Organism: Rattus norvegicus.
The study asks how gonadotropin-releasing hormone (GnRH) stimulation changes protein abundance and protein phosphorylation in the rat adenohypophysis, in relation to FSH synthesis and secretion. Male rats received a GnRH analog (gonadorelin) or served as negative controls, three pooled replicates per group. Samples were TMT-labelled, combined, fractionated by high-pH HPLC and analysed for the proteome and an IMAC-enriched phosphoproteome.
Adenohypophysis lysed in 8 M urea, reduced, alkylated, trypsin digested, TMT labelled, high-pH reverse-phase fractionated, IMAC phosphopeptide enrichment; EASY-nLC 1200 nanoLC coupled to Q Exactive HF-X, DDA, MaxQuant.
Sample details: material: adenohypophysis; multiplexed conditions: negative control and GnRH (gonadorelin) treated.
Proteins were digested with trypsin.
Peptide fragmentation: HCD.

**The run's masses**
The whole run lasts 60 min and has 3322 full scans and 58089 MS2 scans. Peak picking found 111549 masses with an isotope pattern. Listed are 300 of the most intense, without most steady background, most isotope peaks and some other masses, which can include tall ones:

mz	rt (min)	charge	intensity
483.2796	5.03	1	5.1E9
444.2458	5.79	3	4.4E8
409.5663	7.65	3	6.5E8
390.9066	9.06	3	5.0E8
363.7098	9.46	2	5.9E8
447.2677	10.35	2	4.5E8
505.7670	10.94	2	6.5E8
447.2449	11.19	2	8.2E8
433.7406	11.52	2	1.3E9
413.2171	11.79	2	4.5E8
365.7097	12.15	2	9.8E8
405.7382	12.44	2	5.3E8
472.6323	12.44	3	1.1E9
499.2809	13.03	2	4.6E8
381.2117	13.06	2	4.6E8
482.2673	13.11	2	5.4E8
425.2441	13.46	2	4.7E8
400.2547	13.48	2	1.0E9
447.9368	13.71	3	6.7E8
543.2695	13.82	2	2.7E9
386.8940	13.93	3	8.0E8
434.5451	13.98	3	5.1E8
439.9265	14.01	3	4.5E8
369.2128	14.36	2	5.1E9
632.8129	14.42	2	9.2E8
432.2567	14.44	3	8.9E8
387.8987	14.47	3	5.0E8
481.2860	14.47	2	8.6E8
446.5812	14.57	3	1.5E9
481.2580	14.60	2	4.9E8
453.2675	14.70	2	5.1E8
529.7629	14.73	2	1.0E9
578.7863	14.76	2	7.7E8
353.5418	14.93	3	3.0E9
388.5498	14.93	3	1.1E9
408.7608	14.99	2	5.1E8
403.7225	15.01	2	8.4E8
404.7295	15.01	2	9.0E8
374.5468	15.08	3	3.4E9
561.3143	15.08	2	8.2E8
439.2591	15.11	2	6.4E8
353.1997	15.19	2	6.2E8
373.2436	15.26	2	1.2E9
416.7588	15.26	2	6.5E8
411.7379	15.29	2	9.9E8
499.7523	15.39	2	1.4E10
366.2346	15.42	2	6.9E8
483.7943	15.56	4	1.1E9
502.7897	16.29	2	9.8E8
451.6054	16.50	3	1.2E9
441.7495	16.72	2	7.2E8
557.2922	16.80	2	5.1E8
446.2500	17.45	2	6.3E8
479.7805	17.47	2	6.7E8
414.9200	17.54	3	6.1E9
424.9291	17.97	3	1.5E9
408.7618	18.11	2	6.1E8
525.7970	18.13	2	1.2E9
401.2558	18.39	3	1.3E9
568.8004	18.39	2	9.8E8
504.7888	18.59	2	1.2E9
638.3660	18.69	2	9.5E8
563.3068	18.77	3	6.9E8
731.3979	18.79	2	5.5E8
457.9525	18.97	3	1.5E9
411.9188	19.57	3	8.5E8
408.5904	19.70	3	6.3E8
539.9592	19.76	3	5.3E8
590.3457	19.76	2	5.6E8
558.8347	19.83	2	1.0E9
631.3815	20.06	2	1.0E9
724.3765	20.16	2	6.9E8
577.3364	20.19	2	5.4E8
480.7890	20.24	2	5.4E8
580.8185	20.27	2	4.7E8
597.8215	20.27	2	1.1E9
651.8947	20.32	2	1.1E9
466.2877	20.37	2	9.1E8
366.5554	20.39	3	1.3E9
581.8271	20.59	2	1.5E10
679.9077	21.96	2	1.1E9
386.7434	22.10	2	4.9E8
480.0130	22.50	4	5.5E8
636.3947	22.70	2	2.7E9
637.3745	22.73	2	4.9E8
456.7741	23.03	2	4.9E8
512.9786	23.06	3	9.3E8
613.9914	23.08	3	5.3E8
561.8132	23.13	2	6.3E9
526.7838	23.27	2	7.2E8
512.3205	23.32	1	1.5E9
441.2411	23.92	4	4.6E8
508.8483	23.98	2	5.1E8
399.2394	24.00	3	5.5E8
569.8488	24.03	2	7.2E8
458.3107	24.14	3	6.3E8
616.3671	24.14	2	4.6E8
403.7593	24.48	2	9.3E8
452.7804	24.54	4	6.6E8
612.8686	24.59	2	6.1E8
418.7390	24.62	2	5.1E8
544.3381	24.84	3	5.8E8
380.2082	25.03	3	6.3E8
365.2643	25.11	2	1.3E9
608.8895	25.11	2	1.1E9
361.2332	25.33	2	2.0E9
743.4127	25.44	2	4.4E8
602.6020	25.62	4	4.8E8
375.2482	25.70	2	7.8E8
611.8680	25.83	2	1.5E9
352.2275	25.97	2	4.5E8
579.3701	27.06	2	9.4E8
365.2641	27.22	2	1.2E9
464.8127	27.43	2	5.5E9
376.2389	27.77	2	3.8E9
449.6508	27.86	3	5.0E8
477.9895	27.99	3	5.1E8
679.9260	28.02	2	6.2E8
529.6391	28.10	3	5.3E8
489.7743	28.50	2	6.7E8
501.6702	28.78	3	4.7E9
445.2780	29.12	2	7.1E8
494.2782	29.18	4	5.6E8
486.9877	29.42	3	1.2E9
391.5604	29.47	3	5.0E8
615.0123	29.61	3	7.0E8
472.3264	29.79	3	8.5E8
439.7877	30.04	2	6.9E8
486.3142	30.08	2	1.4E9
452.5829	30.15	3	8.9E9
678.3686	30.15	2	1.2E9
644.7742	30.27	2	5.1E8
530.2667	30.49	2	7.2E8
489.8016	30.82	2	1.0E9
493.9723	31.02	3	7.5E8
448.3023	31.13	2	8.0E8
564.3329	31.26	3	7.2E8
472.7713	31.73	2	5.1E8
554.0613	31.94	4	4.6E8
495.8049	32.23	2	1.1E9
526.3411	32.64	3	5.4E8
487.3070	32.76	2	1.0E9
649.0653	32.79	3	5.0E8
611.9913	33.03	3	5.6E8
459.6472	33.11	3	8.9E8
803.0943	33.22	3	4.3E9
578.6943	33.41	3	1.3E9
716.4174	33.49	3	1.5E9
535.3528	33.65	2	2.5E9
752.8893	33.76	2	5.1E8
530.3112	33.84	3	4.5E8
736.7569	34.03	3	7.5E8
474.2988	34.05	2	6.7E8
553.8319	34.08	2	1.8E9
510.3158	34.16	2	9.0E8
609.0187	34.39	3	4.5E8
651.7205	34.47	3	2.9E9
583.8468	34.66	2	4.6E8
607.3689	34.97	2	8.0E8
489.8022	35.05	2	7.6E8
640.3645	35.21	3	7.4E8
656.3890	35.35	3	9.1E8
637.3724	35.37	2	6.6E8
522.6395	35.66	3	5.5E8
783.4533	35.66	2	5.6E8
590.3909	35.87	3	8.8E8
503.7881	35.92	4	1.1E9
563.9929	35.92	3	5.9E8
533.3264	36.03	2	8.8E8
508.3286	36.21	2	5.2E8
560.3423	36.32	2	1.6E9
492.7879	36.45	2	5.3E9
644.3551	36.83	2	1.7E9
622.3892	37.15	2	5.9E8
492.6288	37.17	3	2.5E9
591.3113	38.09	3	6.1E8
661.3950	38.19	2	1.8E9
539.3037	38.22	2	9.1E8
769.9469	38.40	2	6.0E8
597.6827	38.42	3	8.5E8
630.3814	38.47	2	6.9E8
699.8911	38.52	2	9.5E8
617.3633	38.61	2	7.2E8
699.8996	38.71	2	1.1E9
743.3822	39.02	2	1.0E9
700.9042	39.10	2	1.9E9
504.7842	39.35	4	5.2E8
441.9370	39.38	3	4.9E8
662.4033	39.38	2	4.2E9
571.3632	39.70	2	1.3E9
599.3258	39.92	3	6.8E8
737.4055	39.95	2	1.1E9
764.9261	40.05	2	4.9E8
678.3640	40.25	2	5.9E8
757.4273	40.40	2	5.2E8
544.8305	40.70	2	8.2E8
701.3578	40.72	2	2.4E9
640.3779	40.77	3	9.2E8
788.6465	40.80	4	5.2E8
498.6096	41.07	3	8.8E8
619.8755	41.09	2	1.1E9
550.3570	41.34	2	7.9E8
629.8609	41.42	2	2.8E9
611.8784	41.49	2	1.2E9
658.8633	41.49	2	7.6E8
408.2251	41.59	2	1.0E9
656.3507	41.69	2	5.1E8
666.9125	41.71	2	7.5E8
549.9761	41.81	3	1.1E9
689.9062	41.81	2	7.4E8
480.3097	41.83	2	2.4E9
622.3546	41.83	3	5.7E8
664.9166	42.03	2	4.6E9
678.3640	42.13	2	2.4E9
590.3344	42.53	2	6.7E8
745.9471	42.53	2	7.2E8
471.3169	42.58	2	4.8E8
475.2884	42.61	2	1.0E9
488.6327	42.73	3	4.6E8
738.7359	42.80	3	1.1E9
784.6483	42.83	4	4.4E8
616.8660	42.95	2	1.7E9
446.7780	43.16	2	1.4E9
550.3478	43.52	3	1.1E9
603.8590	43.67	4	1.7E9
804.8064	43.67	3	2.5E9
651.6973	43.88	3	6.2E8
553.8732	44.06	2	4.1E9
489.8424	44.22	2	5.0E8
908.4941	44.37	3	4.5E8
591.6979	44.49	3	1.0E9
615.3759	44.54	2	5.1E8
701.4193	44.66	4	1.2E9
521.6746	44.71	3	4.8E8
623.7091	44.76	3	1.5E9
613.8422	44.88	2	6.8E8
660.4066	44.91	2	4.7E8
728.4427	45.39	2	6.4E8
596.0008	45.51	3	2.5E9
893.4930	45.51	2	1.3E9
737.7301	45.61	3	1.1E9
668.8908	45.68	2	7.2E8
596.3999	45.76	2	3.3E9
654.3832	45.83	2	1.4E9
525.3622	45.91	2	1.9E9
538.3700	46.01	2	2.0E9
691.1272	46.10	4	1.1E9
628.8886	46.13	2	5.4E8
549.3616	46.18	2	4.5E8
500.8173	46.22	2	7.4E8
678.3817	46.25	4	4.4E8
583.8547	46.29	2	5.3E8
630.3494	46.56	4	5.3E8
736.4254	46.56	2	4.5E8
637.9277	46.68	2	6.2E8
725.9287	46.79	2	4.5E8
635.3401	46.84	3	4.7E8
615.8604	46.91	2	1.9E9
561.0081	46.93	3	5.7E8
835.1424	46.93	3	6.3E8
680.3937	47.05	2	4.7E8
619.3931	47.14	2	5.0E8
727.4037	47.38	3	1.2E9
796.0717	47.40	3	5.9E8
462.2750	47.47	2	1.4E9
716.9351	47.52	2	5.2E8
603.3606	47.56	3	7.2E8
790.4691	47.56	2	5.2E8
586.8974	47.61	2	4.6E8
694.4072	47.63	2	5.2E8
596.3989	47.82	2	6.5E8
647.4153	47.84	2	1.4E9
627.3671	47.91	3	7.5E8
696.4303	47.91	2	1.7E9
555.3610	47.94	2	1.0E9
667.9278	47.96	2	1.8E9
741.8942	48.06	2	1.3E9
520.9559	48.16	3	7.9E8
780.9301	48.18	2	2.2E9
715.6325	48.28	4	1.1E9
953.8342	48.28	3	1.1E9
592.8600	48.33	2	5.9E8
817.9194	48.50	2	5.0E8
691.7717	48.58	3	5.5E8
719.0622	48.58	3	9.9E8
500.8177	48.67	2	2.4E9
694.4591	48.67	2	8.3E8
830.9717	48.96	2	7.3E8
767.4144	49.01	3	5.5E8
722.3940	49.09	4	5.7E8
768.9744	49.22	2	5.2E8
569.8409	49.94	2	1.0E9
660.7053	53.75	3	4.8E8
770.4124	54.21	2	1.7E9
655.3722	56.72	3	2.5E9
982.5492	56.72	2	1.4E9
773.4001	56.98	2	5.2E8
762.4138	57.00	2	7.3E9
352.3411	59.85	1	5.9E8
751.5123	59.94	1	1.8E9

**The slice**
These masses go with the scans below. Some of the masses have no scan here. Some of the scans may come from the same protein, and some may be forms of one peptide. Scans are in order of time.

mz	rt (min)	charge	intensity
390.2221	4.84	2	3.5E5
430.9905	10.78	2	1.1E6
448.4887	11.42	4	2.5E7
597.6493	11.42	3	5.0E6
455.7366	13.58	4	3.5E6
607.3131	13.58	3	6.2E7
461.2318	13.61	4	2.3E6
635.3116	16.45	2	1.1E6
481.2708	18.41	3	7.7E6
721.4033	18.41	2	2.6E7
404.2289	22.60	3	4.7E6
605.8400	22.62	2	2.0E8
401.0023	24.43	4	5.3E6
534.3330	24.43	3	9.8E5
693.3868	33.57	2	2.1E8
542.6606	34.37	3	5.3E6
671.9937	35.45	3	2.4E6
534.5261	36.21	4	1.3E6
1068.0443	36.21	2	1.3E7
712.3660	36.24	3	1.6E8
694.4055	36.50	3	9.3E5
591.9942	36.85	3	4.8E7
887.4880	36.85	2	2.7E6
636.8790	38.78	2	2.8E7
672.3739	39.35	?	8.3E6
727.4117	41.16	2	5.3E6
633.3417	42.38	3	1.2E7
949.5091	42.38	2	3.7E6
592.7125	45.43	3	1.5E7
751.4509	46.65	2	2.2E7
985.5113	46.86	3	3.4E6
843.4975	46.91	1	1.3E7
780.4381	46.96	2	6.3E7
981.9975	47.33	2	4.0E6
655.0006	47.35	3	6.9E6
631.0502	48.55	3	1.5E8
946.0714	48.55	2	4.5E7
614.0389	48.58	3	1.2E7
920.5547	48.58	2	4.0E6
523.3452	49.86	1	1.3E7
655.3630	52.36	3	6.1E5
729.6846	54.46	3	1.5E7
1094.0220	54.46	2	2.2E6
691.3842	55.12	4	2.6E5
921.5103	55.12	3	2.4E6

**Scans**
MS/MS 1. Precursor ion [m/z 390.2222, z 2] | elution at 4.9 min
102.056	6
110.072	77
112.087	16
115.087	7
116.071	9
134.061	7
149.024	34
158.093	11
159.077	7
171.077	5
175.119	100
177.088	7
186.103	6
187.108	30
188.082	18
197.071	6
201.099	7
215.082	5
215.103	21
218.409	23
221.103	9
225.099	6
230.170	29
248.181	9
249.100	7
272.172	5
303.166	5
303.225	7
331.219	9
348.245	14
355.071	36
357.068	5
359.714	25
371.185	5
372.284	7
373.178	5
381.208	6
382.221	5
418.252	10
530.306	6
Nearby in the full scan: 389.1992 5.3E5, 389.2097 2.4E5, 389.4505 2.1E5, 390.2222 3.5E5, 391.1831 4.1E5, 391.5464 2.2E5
Interpreted peaks: -
Assignment: no reliable match

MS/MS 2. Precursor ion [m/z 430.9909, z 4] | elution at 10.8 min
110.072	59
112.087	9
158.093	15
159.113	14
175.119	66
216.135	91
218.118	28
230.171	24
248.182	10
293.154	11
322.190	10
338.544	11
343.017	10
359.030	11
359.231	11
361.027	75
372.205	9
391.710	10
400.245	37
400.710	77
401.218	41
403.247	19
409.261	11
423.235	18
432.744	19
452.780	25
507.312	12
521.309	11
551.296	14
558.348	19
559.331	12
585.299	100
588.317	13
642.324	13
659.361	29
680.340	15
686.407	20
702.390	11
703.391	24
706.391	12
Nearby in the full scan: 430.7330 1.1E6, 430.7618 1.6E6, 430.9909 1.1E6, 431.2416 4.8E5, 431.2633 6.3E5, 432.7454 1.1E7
Interpreted peaks:
y1: 175.119
Imm-H: 110.072
b4(2+): 452.780
whole tag: 230.171
y3: 423.235
y1-NH3: 158.093
y5: 680.340
y4: 551.296
b5(2+): 521.309
b3(2+): 409.261
y2: 322.190
Imm-R-NH3: 112.087
Assignment: (tmt)-K(tmt)TESHEQTFR (secure, 98%)
Protein: Factor VII-activating protease (Habp2, Q6L711)

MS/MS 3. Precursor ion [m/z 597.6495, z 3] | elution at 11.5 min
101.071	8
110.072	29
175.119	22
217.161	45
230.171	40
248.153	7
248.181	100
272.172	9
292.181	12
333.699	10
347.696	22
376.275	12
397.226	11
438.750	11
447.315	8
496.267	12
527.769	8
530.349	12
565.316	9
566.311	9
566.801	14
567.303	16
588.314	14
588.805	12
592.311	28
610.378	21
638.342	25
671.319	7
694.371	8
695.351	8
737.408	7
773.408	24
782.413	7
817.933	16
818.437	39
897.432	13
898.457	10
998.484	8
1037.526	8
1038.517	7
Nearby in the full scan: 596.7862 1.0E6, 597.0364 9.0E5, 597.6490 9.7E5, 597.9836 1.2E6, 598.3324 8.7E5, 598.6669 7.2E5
Interpreted peaks:
whole tag: 230.171
Imm-H: 110.072
y6: 638.342
b5(2+): 347.696
y1: 175.119
y5: 567.303
y8: 897.432
y4: 496.267
b6(2+): 397.226
b7-H2O(2+): 438.750
y9: 998.484
Imm-Q: 101.071
b8(2+): 527.769
b5: 694.371
y7: 737.408
Assignment: (tmt)-AHAGQVTC(cam)VAASPHR (secure, 99%)
Protein: Methylosome protein WDR77 (Wdr77, Q4QR85)

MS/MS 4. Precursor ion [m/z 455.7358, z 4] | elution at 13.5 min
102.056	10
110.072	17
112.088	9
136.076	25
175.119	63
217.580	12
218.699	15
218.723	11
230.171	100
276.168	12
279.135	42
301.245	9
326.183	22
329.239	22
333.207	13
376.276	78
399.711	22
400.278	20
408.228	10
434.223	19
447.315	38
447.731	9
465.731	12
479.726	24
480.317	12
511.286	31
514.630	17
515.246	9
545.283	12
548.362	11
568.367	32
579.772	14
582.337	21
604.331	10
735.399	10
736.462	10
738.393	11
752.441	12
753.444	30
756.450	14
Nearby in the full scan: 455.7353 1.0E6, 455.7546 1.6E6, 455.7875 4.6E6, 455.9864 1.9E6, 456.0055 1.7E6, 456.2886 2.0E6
Interpreted peaks:
whole tag: 230.171
y1: 376.276
y2: 447.315
b6(2+): 479.726
b5(2+): 399.711
Imm-H: 110.072
b8(2+): 579.772
b2: 480.317
y3: 548.362
Imm-E: 102.056
b7(2+): 515.246
Assignment: (tmt)-IHM(ox)GNC(cam)AENTAK(tmt) (secure, 99%)
Protein: Acetyl-CoA acetyltransferase, mitochondrial (Acat1, P17764)

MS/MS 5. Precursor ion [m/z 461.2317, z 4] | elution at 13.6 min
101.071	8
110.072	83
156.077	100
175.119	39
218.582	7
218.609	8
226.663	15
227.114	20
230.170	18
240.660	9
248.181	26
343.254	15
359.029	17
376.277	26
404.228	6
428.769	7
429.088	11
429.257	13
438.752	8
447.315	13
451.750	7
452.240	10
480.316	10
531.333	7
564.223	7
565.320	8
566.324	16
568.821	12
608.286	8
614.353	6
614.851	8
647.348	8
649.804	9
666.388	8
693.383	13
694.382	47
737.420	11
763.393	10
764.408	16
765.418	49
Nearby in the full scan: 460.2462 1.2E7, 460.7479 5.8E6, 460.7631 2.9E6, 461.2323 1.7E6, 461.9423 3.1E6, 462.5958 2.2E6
Interpreted peaks:
Imm-H: 110.072
y1: 376.277
whole tag: 230.170
b1: 343.254
y2: 447.315
b2: 480.316
b2(2+): 240.660
y9(2+): 608.286
y3-NH3: 531.333
Assignment: (tmt)-IHM(ox)GNC(cam)AENTAK(tmt) plus a sodium ion in place of a proton (+21.982 Da), site not determined (uncertain, 40%)
Protein: Acetyl-CoA acetyltransferase, mitochondrial (Acat1, P17764), if the peptide is right

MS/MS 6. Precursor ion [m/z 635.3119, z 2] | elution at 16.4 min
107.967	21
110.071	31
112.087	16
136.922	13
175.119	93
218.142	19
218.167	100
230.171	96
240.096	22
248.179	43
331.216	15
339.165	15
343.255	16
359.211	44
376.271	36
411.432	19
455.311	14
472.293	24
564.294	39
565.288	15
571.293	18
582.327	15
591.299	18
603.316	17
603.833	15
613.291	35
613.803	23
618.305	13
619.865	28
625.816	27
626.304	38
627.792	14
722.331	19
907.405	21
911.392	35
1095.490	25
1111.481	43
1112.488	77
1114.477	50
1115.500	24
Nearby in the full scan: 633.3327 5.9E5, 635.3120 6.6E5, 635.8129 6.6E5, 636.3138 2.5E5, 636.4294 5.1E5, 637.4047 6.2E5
Interpreted peaks:
y1: 175.119
b1: 359.211
prec-H2O(2+): 626.304
y8: 911.392
b8: 1095.490
b6: 907.405
b4: 722.331
b3: 591.299
Imm-R-NH3: 112.087
a1: 331.216
Assignment: (tmt)-ETMMGQTSR (probable, 95%)
Protein: Exostosin-1 (Ext1, G3V901)

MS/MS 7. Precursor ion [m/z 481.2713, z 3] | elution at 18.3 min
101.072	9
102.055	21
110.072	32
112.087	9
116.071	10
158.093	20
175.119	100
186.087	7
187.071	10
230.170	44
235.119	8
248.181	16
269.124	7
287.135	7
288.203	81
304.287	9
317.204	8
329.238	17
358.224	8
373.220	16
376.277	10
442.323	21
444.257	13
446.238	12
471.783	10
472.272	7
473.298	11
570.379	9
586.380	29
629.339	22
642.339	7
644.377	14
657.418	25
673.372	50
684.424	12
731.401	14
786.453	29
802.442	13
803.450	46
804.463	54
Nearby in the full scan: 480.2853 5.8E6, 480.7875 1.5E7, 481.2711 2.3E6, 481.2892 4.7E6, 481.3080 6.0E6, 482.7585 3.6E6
Interpreted peaks:
y1: 175.119
whole tag: 230.170
y6: 629.339
Imm-E: 102.055
b2: 442.323
y1-NH3: 158.093
b1: 329.238
y3: 373.220
y4: 444.257
b5: 684.424
Imm-R-NH3: 112.087
Imm-Q: 101.072
b3: 570.379
Assignment: (tmt)-VIQGGEGQAPTR (secure, 99%)
Protein: Acetyl-CoA acetyltransferase, mitochondrial (Acat1, P17764)

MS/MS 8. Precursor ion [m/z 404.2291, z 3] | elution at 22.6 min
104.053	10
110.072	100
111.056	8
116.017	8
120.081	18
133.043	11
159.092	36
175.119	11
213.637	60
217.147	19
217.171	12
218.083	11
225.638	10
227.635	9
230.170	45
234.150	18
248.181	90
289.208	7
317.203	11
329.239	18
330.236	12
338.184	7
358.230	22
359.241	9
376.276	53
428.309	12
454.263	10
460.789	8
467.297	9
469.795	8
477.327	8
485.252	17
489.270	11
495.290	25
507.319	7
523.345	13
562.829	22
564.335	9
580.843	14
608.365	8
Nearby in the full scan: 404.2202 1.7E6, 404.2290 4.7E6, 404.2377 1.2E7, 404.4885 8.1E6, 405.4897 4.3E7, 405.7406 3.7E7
Interpreted peaks:
y1: 376.276
whole tag: 230.170
b1: 329.239
Imm-C(cam): 133.043
b2: 489.270
Imm-M: 104.053
y3: 564.335
y2: 507.319
Assignment: (tmt)-VC(cam)ASGMK(tmt) (probable, 90%)
Protein: Acetyl-CoA acetyltransferase, mitochondrial (Acat1, P17764)

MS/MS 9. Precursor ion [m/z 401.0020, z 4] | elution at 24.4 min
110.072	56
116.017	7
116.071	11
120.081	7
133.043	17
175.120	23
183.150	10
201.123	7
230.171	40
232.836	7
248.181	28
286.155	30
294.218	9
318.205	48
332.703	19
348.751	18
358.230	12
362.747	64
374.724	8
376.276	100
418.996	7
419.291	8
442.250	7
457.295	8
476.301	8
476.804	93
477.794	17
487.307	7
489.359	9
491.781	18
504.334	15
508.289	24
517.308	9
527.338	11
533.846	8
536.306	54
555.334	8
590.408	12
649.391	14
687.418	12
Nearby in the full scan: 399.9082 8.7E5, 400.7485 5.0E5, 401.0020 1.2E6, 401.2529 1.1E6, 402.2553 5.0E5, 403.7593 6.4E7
Interpreted peaks:
y1: 376.276
b4(2+): 476.804
b2(2+): 362.747
Imm-H: 110.072
y2: 536.306
b4(3+): 318.205
whole tag: 230.171
Imm-C(cam): 133.043
y3: 649.391
b1(2+): 294.218
b3(2+): 419.291
Assignment: (tmt)-K(tmt)HIDLC(cam)K(tmt) (secure, 99%)
Protein: Trafficking protein particle complex subunit 11 (Trappc11, D3ZHI8)

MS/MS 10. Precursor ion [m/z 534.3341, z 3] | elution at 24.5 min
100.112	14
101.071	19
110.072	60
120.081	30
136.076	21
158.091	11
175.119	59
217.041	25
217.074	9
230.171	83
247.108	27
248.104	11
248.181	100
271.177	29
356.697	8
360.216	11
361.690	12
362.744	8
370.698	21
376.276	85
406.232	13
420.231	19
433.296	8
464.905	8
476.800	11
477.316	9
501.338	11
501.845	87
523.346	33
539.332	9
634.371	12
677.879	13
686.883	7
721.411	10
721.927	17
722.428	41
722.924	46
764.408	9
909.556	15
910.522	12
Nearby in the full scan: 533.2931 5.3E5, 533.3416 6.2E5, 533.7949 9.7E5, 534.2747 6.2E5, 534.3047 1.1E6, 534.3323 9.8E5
The same neutral mass as scan 9, at another charge and at about the same time. The peaks in common include scan 9's b2(2+), b4(2+) and y1.
Interpreted peaks:
y1: 376.276
whole tag: 230.171
Imm-H: 110.072
b4(2+): 476.800
y4: 764.408
b2(2+): 362.744
Assignment: (tmt)-K(tmt)HIDLC(cam)K(tmt) (probable, 95%)
Protein: Trafficking protein particle complex subunit 11 (Trappc11, D3ZHI8)

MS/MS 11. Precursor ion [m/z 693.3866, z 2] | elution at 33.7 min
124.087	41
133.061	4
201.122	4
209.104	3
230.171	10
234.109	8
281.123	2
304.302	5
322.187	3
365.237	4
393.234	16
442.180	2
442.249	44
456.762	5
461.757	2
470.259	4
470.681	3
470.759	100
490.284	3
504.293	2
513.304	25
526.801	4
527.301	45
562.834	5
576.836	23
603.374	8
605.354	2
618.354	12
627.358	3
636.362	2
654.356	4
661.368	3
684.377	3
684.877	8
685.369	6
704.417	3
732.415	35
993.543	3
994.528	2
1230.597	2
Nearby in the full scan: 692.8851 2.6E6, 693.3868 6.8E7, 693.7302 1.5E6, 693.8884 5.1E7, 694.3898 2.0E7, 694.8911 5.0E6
Interpreted peaks:
b4: 732.415
b8(2+): 576.836
b1: 393.234
b9-H2O(2+): 618.354
whole tag: 230.171
prec-NH3(2+): 684.877
y2: 234.109
b3: 603.374
y6: 654.356
y1: 133.061
a1: 365.237
b9(2+): 627.358
prec-H2O(2+): 684.377
y9: 993.543
b2: 490.284
a4: 704.417
Assignment: (tmt)-YPIEHGIITN (secure, 99%)
Protein: Actin, alpha skeletal muscle (Acta1, P68136) (or a close relative)

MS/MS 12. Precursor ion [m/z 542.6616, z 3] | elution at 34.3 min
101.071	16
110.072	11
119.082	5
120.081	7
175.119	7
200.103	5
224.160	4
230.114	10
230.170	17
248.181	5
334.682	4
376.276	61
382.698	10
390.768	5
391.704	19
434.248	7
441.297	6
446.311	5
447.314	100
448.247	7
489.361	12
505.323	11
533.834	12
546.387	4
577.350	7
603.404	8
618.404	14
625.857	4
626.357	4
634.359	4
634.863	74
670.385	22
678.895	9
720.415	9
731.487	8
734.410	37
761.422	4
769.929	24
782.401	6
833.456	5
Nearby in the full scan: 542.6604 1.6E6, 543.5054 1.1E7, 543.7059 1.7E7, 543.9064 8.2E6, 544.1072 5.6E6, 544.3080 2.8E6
Interpreted peaks:
y1: 376.276
b5(2+): 391.704
whole tag: 230.170
y3: 618.404
y2: 489.361
Imm-H: 110.072
b5-H2O(2+): 382.698
y4: 731.487
b6(2+): 448.247
b5: 782.401
b4(2+): 334.682
b9(2+) 13C: 626.357
b9(2+): 625.857
Assignment: (tmt)-AHETNILEIK(tmt) (secure, 99%)
Protein: Trafficking protein particle complex subunit 11 (Trappc11, D3ZHI8)

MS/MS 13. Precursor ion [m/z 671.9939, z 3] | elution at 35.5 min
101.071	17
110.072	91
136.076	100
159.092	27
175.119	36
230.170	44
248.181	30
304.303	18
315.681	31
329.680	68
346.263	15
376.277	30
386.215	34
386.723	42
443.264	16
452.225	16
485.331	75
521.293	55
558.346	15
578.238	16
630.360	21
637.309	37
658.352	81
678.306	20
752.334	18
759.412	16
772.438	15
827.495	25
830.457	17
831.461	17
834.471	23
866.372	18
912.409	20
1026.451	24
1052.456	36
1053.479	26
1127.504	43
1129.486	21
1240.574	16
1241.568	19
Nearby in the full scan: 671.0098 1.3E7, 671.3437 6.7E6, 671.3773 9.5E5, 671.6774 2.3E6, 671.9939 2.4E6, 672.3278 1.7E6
Interpreted peaks:
Imm-Y: 136.076
b3: 485.331
whole tag: 230.170
y5: 637.309
y1: 175.119
y9: 1052.456
Imm-W: 159.092
b5: 834.471
y7: 866.372
y6: 752.334
Imm-Q: 101.071
y3: 452.225
Assignment: (tmt)-GVVWYQGENN(deam)ANYNR (probable, 95%)
Protein: Sialate O-acetylesterase (Siae, A0A0A0MY22)

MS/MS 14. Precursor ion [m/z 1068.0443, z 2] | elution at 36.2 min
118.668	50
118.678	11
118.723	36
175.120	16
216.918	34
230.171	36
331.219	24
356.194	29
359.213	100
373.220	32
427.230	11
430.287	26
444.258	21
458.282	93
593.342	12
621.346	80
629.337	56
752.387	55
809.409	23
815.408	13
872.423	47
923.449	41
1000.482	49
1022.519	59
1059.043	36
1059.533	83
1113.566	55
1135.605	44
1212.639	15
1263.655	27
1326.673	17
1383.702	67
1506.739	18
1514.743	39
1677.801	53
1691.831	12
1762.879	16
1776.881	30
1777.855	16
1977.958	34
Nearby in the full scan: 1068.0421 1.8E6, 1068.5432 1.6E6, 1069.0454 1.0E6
Relative to scan 7, this peptide measures about 693.28 Da heavier. Recurring here: that scan's y1, y3, y4 and y6. Moved by the same mass: scan 7's b1 to 1022.519 (b7 here), b2 to 1135.605 (b8 here), b3 to 1263.655 (b9 here).
Interpreted peaks:
b1: 359.213
b2: 458.282
prec-NH3(2+): 1059.533
b3: 621.346
y14: 1383.702
b7: 1022.519
y6: 629.337
y11: 1113.566
b4: 752.387
y16: 1677.801
y10: 1000.482
y9: 872.423
b8: 1135.605
b6: 923.449
y15: 1514.743
prec-H2O(2+): 1059.043
whole tag: 230.171
y3: 373.220
y17: 1776.881
y3-NH3: 356.194
b9: 1263.655
a2: 430.287
a1: 331.219
b5: 809.409
y4: 444.258
b12: 1506.739
y13: 1326.673
y1: 175.120
b15: 1762.879
y12: 1212.639
y8: 815.408
b14: 1691.831
y4-NH3: 427.230
Assignment: (tmt)-EVYMGNVIQGGEGQAPTR (secure, 99%)
Protein: Acetyl-CoA acetyltransferase, mitochondrial (Acat1, P17764)

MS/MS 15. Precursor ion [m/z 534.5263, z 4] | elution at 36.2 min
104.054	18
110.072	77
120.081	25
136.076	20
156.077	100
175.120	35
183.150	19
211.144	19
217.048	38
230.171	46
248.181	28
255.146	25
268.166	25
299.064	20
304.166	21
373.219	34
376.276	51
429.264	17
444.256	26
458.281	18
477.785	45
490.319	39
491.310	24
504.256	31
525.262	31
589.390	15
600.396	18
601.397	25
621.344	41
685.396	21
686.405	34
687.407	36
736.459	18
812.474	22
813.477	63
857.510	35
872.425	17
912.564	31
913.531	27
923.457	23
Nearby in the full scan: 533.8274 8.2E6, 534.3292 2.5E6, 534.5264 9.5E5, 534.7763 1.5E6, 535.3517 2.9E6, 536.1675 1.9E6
Same neutral mass as scan 14, at another charge and at about the same time. Shared peaks include that scan's b2, b3, b6, y1, y3, y4 and y9.
Interpreted peaks:
whole tag: 230.171
b3: 621.344
y1: 175.120
y3: 373.219
y4: 444.256
b6: 923.457
Imm-Y: 136.076
b2: 458.281
Imm-M: 104.054
y9: 872.425
Assignment: (tmt)-EVYMGNVIQGGEGQAPTR (probable, 90%)
Protein: Acetyl-CoA acetyltransferase, mitochondrial (Acat1, P17764)

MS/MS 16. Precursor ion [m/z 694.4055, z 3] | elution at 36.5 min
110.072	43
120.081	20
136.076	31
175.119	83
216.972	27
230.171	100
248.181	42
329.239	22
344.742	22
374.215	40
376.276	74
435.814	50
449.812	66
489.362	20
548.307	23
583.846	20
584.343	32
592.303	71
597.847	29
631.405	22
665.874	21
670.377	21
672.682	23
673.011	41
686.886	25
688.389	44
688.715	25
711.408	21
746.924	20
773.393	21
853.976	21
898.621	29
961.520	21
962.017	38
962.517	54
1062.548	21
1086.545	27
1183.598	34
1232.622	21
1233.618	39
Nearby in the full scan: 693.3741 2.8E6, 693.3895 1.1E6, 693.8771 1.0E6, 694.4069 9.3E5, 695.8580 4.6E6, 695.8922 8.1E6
Interpreted peaks:
whole tag: 230.171
y1: 175.119
y11(2+): 592.303
b4(2+): 449.812
y11: 1183.598
b4: 898.621
y10: 1086.545
b2(2+): 344.742
Assignment: (tmt)-K(tmt)TPLPPGEDIIASER (probable, 90%)
Protein: Trafficking protein particle complex subunit 11 (Trappc11, D3ZHI8)

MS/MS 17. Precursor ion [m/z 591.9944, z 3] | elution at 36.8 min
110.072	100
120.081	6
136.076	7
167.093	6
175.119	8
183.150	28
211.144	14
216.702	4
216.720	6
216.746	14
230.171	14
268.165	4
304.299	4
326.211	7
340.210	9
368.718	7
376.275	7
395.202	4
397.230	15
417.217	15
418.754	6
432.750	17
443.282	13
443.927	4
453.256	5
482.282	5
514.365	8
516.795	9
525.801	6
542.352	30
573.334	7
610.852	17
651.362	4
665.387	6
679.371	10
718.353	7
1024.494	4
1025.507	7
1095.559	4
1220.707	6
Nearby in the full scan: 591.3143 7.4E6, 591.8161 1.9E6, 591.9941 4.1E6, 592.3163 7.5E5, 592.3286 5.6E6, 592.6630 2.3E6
Interpreted peaks:
Imm-H: 110.072
b3: 542.352
PI-CO internal: 183.150
b11(2+): 610.852
b7(2+): 432.750
b6(2+): 397.230
y4: 417.217
PI internal: 211.144
whole tag: 230.171
b2: 443.282
b12(2+): 679.371
b9-H2O(2+): 516.795
b4(2+): 340.210
a3: 514.365
b5(2+): 368.718
b10-H2O(2+): 573.334
b9(2+): 525.801
b11: 1220.707
b8(2+): 482.282
SLGH internal: 395.202
y12: 1095.559
PIG internal: 268.165
Assignment: (tmt)-VNVHGGAVSLGHPIGM (secure, 99%)
Protein: Acetyl-CoA acetyltransferase, mitochondrial (Acat1, P17764)

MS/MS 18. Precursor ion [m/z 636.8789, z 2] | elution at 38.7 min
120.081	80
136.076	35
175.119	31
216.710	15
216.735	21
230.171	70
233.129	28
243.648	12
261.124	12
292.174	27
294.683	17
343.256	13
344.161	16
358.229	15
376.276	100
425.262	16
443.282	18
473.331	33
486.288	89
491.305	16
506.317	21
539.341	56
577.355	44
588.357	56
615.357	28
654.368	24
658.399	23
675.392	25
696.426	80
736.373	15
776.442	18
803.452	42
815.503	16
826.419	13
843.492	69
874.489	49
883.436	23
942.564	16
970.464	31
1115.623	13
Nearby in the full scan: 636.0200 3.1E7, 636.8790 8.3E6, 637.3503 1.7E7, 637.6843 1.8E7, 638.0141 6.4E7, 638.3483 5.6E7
Interpreted peaks:
whole tag: 230.171
y1: 175.119
y5: 615.357
b4: 658.399
Assignment: (tmt)-TVLDALQQR (probable, 90%)
Protein: Coiled-coil and C2 domain-containing protein 1B (Cc2d1b, Q5FVK6)

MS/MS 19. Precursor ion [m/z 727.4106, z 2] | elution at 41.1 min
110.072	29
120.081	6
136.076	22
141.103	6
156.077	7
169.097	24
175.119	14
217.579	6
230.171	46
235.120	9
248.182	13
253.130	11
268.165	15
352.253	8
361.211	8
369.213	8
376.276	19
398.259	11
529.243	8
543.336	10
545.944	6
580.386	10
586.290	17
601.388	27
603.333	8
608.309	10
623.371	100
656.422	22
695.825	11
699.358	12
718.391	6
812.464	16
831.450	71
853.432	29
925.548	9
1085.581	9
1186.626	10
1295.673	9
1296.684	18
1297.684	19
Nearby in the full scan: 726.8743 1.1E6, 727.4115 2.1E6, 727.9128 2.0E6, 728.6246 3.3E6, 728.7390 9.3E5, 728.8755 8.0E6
Interpreted peaks:
whole tag: 230.171
b5: 853.432
y3: 601.388
y1: 376.276
b1: 361.211
b3: 603.333
Assignment: (tmt)-MLEIDPQK(tmt) with a sodium ion in place of a proton (+21.982 Da); the site is not settled (uncertain, 40%)
Protein: Acetyl-CoA acetyltransferase, mitochondrial (Acat1, P17764), if the peptide is right

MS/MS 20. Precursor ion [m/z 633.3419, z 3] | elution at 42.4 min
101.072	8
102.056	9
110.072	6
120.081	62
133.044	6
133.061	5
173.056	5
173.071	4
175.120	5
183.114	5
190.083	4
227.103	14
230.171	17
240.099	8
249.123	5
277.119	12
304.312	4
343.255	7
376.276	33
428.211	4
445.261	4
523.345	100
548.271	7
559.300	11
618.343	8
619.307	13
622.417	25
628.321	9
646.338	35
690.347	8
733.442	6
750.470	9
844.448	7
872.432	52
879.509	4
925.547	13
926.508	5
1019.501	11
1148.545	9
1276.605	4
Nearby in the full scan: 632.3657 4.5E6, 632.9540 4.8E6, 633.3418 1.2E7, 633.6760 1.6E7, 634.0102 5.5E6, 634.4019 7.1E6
Interpreted peaks:
y2: 523.345
Imm-F: 120.081
b6: 872.432
b4: 646.338
y1: 376.276
y3: 622.417
whole tag: 230.171
PE internal: 227.103
EF internal: 277.119
b7: 1019.501
b3: 559.300
Imm-E: 102.056
b4-H2O: 628.321
b8: 1148.545
y4: 750.470
Imm-Q: 101.072
a4: 618.343
y4-NH3: 733.442
EF-CO internal: 249.123
y5: 879.509
b2: 445.261
b9: 1276.605
Assignment: (tmt)-NTNSPEFEQVFK(tmt) (secure, 99%)
Protein: Coiled-coil and C2 domain-containing protein 1B (Cc2d1b, Q5FVK6)

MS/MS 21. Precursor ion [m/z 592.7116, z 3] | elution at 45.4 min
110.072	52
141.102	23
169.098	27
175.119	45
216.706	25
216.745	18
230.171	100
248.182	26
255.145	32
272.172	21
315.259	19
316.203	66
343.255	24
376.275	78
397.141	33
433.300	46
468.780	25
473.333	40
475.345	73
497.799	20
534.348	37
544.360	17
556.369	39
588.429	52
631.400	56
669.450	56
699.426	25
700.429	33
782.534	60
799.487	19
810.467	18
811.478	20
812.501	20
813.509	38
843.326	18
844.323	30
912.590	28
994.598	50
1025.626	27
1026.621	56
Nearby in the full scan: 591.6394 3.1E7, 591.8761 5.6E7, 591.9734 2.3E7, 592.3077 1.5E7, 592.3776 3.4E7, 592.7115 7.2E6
Interpreted peaks:
whole tag: 230.171
y1: 376.275
y2: 475.345
b5: 782.534
b4: 669.450
y3: 588.429
Imm-H: 110.072
b3: 556.369
y7(2+): 497.799
Assignment: (tmt)-VVQLLPDGHLVK(tmt) (secure, 99%)
Protein: Paladin (Pald1, D3ZCT5)

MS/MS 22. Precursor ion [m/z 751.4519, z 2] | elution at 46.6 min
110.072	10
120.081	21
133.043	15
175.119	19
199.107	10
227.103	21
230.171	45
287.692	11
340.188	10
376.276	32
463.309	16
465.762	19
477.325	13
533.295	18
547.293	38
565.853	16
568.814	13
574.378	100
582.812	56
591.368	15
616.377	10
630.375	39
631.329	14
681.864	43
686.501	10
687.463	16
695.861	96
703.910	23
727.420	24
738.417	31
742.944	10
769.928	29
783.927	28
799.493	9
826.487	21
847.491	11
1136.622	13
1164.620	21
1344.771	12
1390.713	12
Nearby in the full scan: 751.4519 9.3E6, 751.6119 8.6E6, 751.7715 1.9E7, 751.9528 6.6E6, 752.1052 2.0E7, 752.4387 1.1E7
Interpreted peaks:
whole tag: 230.171
y1: 175.119
prec-NH3(2+): 742.944
Assignment: (tmt)-SNTIQSLAAIVR (uncertain, 55%) or (tmt)-TERIRSLLER (outside chance, 5%)
Another sequence also explains some of the peaks.
Protein: Isoform Alpha-2 of Guanine nucleotide-binding protein G(o) subunit alpha (Gnao1, P59215-2) (or a close relative), if the peptide is right

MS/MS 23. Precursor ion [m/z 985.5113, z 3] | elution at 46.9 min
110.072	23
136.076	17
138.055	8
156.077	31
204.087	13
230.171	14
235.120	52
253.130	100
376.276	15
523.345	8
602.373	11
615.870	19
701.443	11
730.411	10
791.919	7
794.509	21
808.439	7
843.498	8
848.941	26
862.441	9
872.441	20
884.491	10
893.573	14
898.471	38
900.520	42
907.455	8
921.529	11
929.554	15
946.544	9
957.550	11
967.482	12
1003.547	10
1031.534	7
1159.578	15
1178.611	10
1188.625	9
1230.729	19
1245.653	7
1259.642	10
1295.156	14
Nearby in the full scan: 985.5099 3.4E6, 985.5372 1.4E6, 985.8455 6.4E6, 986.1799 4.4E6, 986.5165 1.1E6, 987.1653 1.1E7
Interpreted peaks:
y2: 253.130
y2-H2O: 235.120
b16(2+): 898.471
y1: 156.077
b15(2+): 848.941
Imm-H: 110.072
Imm-Y: 136.076
b7: 929.554
y10: 1159.578
whole tag: 230.171
b23(2+): 1295.156
b5: 701.443
b4: 602.373
b22(2+): 1259.642
b18(2+): 1003.547
b10: 1188.625
b14(2+): 791.919
b11: 1245.653
Assignment: (tmt)-TTGIVLDSGDGVTHNVPIYEGYALPH (secure, 99%)
Protein: Actin, alpha skeletal muscle (Acta1, P68136) (or a close relative)

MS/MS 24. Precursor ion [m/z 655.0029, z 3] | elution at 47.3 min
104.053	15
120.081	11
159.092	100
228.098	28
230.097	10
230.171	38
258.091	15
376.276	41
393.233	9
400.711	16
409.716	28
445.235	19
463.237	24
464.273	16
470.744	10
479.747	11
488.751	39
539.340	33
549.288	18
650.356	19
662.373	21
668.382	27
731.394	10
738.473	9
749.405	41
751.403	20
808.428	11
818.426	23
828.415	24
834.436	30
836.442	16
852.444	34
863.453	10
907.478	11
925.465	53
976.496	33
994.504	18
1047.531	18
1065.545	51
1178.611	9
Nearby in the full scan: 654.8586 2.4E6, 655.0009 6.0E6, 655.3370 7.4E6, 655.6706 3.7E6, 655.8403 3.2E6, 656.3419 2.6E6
Interpreted peaks:
Imm-W: 159.092
y5: 925.465
y1: 376.276
whole tag: 230.171
b5: 852.444
y2: 539.340
b5-H2O: 834.436
y3: 668.382
y5(2+): 463.237
y4: 828.415
b4: 751.403
b3: 650.356
b2: 464.273
PC(cam) internal: 258.091
PC(cam)-CO internal: 230.097
b1: 393.233
Assignment: (tmt)-YAWTTWPC(cam)EYK(tmt) (secure, 99%)
Protein: Sialate O-acetylesterase (Siae, A0A0A0MY22)

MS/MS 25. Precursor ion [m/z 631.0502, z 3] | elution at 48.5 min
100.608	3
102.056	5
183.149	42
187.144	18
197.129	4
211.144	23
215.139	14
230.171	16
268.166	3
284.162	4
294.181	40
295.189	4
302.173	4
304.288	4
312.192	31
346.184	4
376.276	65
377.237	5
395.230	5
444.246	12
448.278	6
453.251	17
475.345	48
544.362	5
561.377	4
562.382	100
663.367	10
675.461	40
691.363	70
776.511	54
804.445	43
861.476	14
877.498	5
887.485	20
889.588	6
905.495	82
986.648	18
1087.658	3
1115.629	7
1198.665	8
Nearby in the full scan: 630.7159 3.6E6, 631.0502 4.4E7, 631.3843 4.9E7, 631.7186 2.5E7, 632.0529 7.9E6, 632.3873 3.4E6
Interpreted peaks:
y3: 562.382
b6: 905.495
b4: 691.363
y1: 376.276
y5: 776.511
y2: 475.345
b5: 804.445
PI-CO internal: 183.149
ITP-H2O internal: 294.181
y4: 675.461
ITP internal: 312.192
PI internal: 211.144
b6-H2O: 887.485
y7: 986.648
IT-CO internal: 187.144
whole tag: 230.171
IT internal: 215.139
a4: 663.367
b9-H2O: 1198.665
b8: 1115.629
y6: 889.588
b2: 448.278
a6: 877.498
y3-H2O: 544.362
Imm-E: 102.056
b1: 377.237
TIS-H2O internal: 284.162
IT-H2O internal: 197.129
TIS internal: 302.173
Assignment: (tmt)-FANEITPITISVK(tmt) (secure, 99%)
Protein: Acetyl-CoA acetyltransferase, mitochondrial (Acat1, P17764)

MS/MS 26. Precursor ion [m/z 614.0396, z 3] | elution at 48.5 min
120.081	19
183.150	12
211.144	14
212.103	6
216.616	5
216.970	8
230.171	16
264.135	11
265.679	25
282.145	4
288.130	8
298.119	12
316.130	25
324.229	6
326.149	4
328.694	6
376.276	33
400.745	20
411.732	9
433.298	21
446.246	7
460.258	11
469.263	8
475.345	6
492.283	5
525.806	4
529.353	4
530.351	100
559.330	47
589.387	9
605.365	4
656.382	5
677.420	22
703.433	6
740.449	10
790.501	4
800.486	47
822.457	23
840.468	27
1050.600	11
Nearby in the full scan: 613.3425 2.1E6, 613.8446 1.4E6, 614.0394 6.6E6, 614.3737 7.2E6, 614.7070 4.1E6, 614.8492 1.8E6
Interpreted peaks:
y3: 530.351
b3: 559.330
y1: 376.276
b6: 840.468
y3(2+): 265.679
b6-H2O: 822.457
y4: 677.420
y2: 433.298
Imm-F: 120.081
whole tag: 230.171
LP internal: 211.144
LP-CO internal: 183.150
b8: 1050.600
PPS-H2O internal: 264.135
b2: 446.246
PLL internal: 324.229
PPSPL internal: 492.283
b4: 656.382
y5: 790.501
PPSPLL internal: 605.365
PPS internal: 282.145
Assignment: (tmt)-ESLPPSPLLFPGK(tmt) (secure, 99%)
Protein: NHL repeat containing 2 (Nhlrc2, A0ABK0M4I3)

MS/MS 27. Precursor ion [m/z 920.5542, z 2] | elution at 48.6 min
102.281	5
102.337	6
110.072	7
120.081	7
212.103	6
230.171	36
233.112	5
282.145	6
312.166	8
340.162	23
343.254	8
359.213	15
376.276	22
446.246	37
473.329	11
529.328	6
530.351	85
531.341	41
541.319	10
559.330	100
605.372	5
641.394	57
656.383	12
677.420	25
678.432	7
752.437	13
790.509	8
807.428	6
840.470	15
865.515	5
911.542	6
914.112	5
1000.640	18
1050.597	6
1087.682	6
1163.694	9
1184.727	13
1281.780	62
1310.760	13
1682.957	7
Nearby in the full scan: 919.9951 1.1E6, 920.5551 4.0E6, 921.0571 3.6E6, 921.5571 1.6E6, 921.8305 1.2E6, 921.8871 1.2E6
The same neutral mass as scan 26, in a different charge state and at about the same time. The peaks in common include scan 26's b3, b4, b6, b8, y1, y3, y4 and y5.
Interpreted peaks:
b3: 559.330
y3: 530.351
y10: 1281.780
y10(2+): 641.394
a3: 531.341
b2: 446.246
whole tag: 230.171
y4: 677.420
y1: 376.276
y7: 1000.640
b6: 840.470
b1: 359.213
b10: 1310.760
y9: 1184.727
b4: 656.383
b3-H2O: 541.319
b9: 1163.694
y5: 790.509
Imm-F: 120.081
PPS internal: 282.145
prec-H2O(2+): 911.542
b8: 1050.597
y8: 1087.682
Assignment: (tmt)-ESLPPSPLLFPGK(tmt) (secure, 99%)
Protein: NHL repeat containing 2 (Nhlrc2, A0ABK0M4I3)

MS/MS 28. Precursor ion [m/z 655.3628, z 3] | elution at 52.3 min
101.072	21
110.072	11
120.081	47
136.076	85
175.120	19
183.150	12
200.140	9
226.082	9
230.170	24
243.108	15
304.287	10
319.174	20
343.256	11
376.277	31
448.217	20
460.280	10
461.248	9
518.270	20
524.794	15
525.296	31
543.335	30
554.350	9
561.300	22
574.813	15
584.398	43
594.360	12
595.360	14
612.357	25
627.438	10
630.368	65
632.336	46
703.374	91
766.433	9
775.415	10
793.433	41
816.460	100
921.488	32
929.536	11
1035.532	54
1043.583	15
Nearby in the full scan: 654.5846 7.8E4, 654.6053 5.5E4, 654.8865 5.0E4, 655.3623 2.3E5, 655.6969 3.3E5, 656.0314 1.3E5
Interpreted peaks:
y8: 816.460
y7: 703.374
Imm-Y: 136.076
b4: 630.368
b7: 1035.532
y6: 632.336
b5: 793.433
b6: 921.488
b3: 543.335
b4-H2O: 612.357
whole tag: 230.170
y5: 561.300
Imm-Q: 101.072
y3: 319.174
y4: 448.217
y1: 175.120
QN internal: 243.108
y10: 1043.583
b1: 343.256
y9: 929.536
b5-H2O: 775.415
Assignment: (tmt)-IAESYQNILAAIEGSR (secure, 99%)
Protein: Exostosin-1 (Ext1, G3V901)

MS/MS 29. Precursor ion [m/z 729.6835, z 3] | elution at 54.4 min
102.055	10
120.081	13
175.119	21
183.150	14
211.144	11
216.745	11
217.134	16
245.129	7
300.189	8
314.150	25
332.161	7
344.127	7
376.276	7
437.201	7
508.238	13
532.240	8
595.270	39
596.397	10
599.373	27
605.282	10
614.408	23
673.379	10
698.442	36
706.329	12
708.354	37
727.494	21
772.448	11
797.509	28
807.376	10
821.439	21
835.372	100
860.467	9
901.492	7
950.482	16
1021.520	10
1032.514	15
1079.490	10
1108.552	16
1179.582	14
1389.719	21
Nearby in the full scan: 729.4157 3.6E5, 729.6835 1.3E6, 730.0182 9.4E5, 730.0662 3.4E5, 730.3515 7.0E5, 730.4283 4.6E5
Interpreted peaks:
b5: 835.372
y5: 595.270
y6: 708.354
PFS-H2O internal: 314.150
y1: 175.119
y7: 821.439
y8: 950.482
PF-CO internal: 217.134
y10: 1108.552
y4: 508.238
Imm-F: 120.081
b4: 706.329
y9: 1021.520
b3: 605.282
b7: 1079.490
a5: 807.376
Imm-E: 102.055
PFSAE internal: 532.240
PF internal: 245.129
y3: 437.201
PFS internal: 332.161
Assignment: (tmt)-MEDTEPFSAELLSAMMR (secure, 99%)
Protein: Isoform Alpha-2 of Guanine nucleotide-binding protein G(o) subunit alpha (Gnao1, P59215-2) (or a close relative)

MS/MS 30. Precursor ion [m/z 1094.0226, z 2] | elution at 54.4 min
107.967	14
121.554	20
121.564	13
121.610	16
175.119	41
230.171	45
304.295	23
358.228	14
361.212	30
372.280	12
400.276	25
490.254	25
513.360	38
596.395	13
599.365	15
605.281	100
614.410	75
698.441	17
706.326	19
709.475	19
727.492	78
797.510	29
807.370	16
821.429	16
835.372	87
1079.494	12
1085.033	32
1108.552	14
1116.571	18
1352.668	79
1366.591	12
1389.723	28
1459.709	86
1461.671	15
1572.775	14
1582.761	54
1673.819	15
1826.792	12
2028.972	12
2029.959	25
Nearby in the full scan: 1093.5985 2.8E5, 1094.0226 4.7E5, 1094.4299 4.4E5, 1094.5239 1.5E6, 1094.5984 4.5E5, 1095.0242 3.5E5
Same neutral mass as scan 29, at another charge and at about the same time. The peaks in common include that scan's b3, b4, b5, b7, y1 and y10.
Interpreted peaks:
b3: 605.281
b5: 835.372
y12: 1352.668
y14: 1582.761
whole tag: 230.171
y1: 175.119
b1: 361.212
b2: 490.254
b4: 706.326
b11-H2O: 1461.671
y10: 1108.552
b7: 1079.494
Assignment: (tmt)-MEDTEPFSAELLSAMMR (secure, 99%)
Protein: Isoform Alpha-2 of Guanine nucleotide-binding protein G(o) subunit alpha (Gnao1, P59215-2) (or a close relative)

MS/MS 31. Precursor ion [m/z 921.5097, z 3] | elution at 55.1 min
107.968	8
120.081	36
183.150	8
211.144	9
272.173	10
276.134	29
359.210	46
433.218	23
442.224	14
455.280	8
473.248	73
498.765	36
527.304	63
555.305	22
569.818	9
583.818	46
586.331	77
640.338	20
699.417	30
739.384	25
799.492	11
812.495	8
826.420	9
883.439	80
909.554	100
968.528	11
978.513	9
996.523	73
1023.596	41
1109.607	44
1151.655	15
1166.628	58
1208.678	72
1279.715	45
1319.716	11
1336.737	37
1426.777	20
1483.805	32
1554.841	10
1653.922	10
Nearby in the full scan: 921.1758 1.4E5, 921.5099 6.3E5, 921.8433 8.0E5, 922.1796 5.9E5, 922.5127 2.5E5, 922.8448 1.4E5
Interpreted peaks:
y8: 909.554
b7: 883.439
y5: 586.331
b8: 996.523
y4: 473.248
y11: 1208.678
b3: 527.304
b10: 1166.628
b1: 359.210
b11: 1279.715
b9: 1109.607
y9: 1023.596
y12: 1336.737
Imm-F: 120.081
y13: 1483.805
y6: 699.417
FQ internal: 276.134
b5: 739.384
b12: 1426.777
y10: 1151.655
y12-NH3: 1319.716
a8: 968.528
y15: 1653.922
b13: 1554.841
y2: 272.173
PL internal: 211.144
b6: 826.420
b8-H2O: 978.513
PL-CO internal: 183.150
y8(2+): 455.280
y7: 812.495
Assignment: (tmt)-EPAPDSGLLGLFQGQNPLLLNSRP (secure, 99%)
Protein: RCG22622 (Isoc2a, A6KNQ0)

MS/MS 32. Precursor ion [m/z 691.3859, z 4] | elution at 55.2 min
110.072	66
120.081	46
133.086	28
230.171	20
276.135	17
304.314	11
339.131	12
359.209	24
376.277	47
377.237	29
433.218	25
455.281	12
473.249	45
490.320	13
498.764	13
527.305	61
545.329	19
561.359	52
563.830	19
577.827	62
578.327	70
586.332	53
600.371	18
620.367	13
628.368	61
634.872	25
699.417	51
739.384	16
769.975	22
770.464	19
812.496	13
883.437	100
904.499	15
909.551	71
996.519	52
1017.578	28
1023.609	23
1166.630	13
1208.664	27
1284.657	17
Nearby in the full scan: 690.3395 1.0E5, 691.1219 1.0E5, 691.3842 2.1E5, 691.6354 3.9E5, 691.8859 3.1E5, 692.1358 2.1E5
Same neutral mass as scan 31, in a different charge state and at about the same time. Shared peaks include that scan's y4, y5, y6, y7, y8, y8(2+), y9 and y11.
Interpreted peaks:
b7: 883.437
y8: 909.551
b3: 527.305
y5: 586.332
b8: 996.519
y6: 699.417
Imm-F: 120.081
y4: 473.249
y11: 1208.664
b1: 359.209
y9: 1023.609
whole tag: 230.171
FQ internal: 276.135
b5: 739.384
y7: 812.496
b10: 1166.630
y8(2+): 455.281
Assignment: (tmt)-EPAPDSGLLGLFQGQNPLLLNSRP (secure, 99%)
Protein: RCG22622 (Isoc2a, A6KNQ0)

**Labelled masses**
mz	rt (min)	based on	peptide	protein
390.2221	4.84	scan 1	unlabelled	-
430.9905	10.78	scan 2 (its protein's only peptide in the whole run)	(tmt)-K(tmt)TESHEQTFR	Habp2 (rests on one peptide)
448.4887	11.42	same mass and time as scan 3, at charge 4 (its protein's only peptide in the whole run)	(tmt)-AHAGQVTC(cam)VAASPHR	Wdr77 (rests on one peptide)
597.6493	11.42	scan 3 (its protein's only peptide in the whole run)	(tmt)-AHAGQVTC(cam)VAASPHR	Wdr77 (rests on one peptide)
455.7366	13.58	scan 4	(tmt)-IHM(ox)GNC(cam)AENTAK(tmt)	Acat1
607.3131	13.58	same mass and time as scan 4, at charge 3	(tmt)-IHM(ox)GNC(cam)AENTAK(tmt)	Acat1
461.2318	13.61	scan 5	(tmt)-IHM(ox)GNC(cam)AENTAK(tmt) plus a sodium ion in place of a proton (+21.982 Da), site not determined (only a guess)	Acat1, if the peptide is right
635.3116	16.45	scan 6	(tmt)-ETMMGQTSR	Ext1
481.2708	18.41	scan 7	(tmt)-VIQGGEGQAPTR	Acat1
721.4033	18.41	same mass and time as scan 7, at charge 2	(tmt)-VIQGGEGQAPTR	Acat1
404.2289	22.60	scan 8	(tmt)-VC(cam)ASGMK(tmt)	Acat1
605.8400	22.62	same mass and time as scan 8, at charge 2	(tmt)-VC(cam)ASGMK(tmt)	Acat1
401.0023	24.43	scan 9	(tmt)-K(tmt)HIDLC(cam)K(tmt)	Trappc11
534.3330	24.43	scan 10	(tmt)-K(tmt)HIDLC(cam)K(tmt)	Trappc11
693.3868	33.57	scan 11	(tmt)-YPIEHGIITN	Acta1 (or a close relative)
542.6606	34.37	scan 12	(tmt)-AHETNILEIK(tmt)	Trappc11
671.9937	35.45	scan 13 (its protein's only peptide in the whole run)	(tmt)-GVVWYQGENN(deam)ANYNR	Siae (rests on one peptide)
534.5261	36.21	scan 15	(tmt)-EVYMGNVIQGGEGQAPTR	Acat1
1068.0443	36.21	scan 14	(tmt)-EVYMGNVIQGGEGQAPTR	Acat1
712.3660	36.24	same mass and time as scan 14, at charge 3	(tmt)-EVYMGNVIQGGEGQAPTR	Acat1
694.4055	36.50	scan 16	(tmt)-K(tmt)TPLPPGEDIIASER	Trappc11
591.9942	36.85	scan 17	(tmt)-VNVHGGAVSLGHPIGM	Acat1
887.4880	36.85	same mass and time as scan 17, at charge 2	(tmt)-VNVHGGAVSLGHPIGM	Acat1
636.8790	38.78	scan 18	(tmt)-TVLDALQQR	Cc2d1b
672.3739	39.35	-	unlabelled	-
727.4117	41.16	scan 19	(tmt)-MLEIDPQK(tmt) + a sodium ion in place of a proton (+21.982 Da) (site open) (only a guess)	Acat1, if the peptide is right
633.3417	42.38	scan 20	(tmt)-NTNSPEFEQVFK(tmt)	Cc2d1b
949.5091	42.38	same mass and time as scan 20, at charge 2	(tmt)-NTNSPEFEQVFK(tmt)	Cc2d1b
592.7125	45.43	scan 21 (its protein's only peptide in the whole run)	(tmt)-VVQLLPDGHLVK(tmt)	Pald1 (rests on one peptide)
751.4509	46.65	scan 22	(tmt)-SNTIQSLAAIVR (uncertain)	Gnao1 (or a close relative), if the peptide is right
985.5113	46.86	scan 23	(tmt)-TTGIVLDSGDGVTHNVPIYEGYALPH	Acta1 (or a close relative)
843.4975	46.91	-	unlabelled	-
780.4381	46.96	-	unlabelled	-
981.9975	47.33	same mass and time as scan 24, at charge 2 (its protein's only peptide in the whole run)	(tmt)-YAWTTWPC(cam)EYK(tmt)	Siae (rests on one peptide)
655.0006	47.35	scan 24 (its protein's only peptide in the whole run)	(tmt)-YAWTTWPC(cam)EYK(tmt)	Siae (rests on one peptide)
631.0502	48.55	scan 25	(tmt)-FANEITPITISVK(tmt)	Acat1
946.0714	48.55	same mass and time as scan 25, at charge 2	(tmt)-FANEITPITISVK(tmt)	Acat1
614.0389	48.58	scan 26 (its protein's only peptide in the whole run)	(tmt)-ESLPPSPLLFPGK(tmt)	Nhlrc2 (rests on one peptide)
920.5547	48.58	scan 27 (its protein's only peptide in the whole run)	(tmt)-ESLPPSPLLFPGK(tmt)	Nhlrc2 (rests on one peptide)
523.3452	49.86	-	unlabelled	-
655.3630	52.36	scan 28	(tmt)-IAESYQNILAAIEGSR	Ext1
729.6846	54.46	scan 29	(tmt)-MEDTEPFSAELLSAMMR	Gnao1 (or a close relative)
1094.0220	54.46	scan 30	(tmt)-MEDTEPFSAELLSAMMR	Gnao1 (or a close relative)
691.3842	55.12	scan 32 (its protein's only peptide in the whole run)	(tmt)-EPAPDSGLLGLFQGQNPLLLNSRP	Isoc2a (rests on one peptide)
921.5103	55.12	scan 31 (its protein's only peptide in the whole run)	(tmt)-EPAPDSGLLGLFQGQNPLLLNSRP	Isoc2a (rests on one peptide)

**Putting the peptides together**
- Scans 4, 7, 8, 14, 15, 17 and 25: 6 peptides of Acetyl-CoA acetyltransferase, mitochondrial (Acat1, P17764). These scans cover residues 85-102, 122-128, 188-199, 228-240 and 371-386 of its 424 residues. Scans 5 and 19 may belong here too.
- Scans 6 and 28: 2 peptides of Exostosin-1 (Ext1, G3V901). These scans cover residues 127-142 and 680-688 of its 746 residues.
- Scans 9, 10, 12 and 16: 3 peptides of Trafficking protein particle complex subunit 11 (Trappc11, D3ZHI8). These scans cover residues 143-157, 259-268 and 297-303 of its 1193 residues.
- Scans 11 and 23: 2 peptides of Actin, alpha skeletal muscle (Acta1, P68136). These scans cover residues 71-80 and 150-175 of its 377 residues. Each could also come from a close relative.
- Scans 13 and 24: 2 peptides of Sialate O-acetylesterase (Siae, A0A0A0MY22). These scans cover residues 299-313 and 507-517 of its 542 residues.
- Scans 18 and 20: 2 peptides of Coiled-coil and C2 domain-containing protein 1B (Cc2d1b, Q5FVK6). These scans cover residues 383-391 and 740-751 of its 850 residues.